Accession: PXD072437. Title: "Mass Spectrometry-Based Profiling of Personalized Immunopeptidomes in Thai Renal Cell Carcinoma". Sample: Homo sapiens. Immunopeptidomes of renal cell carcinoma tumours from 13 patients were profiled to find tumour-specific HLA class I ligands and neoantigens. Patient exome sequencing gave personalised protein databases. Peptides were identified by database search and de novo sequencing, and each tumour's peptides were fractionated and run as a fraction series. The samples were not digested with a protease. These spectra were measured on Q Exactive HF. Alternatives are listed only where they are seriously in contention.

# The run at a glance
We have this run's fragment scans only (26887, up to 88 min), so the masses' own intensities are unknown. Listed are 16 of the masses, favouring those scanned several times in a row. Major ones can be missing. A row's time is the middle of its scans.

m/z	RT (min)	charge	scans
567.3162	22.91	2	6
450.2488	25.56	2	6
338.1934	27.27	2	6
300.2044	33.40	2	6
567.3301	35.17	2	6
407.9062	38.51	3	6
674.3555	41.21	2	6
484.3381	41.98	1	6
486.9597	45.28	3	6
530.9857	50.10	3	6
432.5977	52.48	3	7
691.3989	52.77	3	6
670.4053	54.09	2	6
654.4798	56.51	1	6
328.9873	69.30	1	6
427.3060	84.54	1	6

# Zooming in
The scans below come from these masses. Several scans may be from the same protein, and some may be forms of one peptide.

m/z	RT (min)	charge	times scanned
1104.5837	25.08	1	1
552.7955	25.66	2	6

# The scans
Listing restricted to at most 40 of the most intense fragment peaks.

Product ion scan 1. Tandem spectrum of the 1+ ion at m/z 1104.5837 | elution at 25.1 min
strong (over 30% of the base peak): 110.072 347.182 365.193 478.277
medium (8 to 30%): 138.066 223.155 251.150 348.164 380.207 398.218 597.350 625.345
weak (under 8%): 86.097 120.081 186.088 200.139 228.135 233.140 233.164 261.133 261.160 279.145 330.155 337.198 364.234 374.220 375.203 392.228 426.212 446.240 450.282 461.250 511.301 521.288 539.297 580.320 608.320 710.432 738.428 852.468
Ions assigned: 228.135 is b2+ | 365.193 is b3+ | 478.277 is b4+ | 625.345 is b5+ | 738.428 is b6+ | 852.468 is b7+ | 461.250 is b4-NH3+ | 608.320 is b5-NH3+ | 200.139 is a2+ | 337.198 is a3+ | 450.282 is a4+ | 597.350 is a5+ | 710.432 is a6+ | 186.088 is internal NA | 223.155 is internal LH-CO | 233.164 is internal LF-CO | 251.150 is internal LH | 261.160 is internal LF | 364.234 is internal LHL | 375.203 is internal FIN | 398.218 is internal HLF | 446.240 is internal FINA | 511.301 is internal LHLF | 86.097 is immonium L/I | 110.072 is immonium H | 120.081 is immonium F
First choice: NLHLFINAY (confidence 98%)
From: Protein NDRG1 (NDRG1, Q92597)

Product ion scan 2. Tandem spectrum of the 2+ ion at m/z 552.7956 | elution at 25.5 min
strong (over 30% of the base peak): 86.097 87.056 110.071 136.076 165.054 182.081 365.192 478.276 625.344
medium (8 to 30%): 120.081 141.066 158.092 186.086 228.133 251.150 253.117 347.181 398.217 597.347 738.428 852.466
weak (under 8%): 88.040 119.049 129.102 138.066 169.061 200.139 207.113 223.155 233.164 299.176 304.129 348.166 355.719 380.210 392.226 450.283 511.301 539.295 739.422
The same neutral mass as scan 1, at another charge and at about the same time. Recurring here: scan 1's b2+, b3+, b4+, b5+, b6+ and b7+.
Ions assigned: 182.081 is y1+ | 253.117 is y2+ | 228.133 is b2+ | 365.192 is b3+ | 478.276 is b4+ | 625.344 is b5+ | 738.428 is b6+ | 852.466 is b7+ | 347.181 is b3-H2O+ | 348.166 is b3-NH3+ | 87.056 is a1+ | 200.139 is a2+ | 450.283 is a4+ | 597.347 is a5+ | 158.092 is internal NA-CO | 186.086 is internal NA | 223.155 is internal LH-CO | 251.150 is internal LH | 398.217 is internal HLF | 511.301 is internal LHLF | 86.097 is immonium L/I | 110.071 is immonium H | 120.081 is immonium F | 136.076 is immonium Y
First choice: NLHLFINAY (confidence 99%)
From: Protein NDRG1 (NDRG1, Q92597)

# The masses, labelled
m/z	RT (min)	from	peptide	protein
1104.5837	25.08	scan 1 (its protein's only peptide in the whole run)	NLHLFINAY	NDRG1 (rests on one peptide)
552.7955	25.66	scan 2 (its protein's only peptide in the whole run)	NLHLFINAY	NDRG1 (rests on one peptide)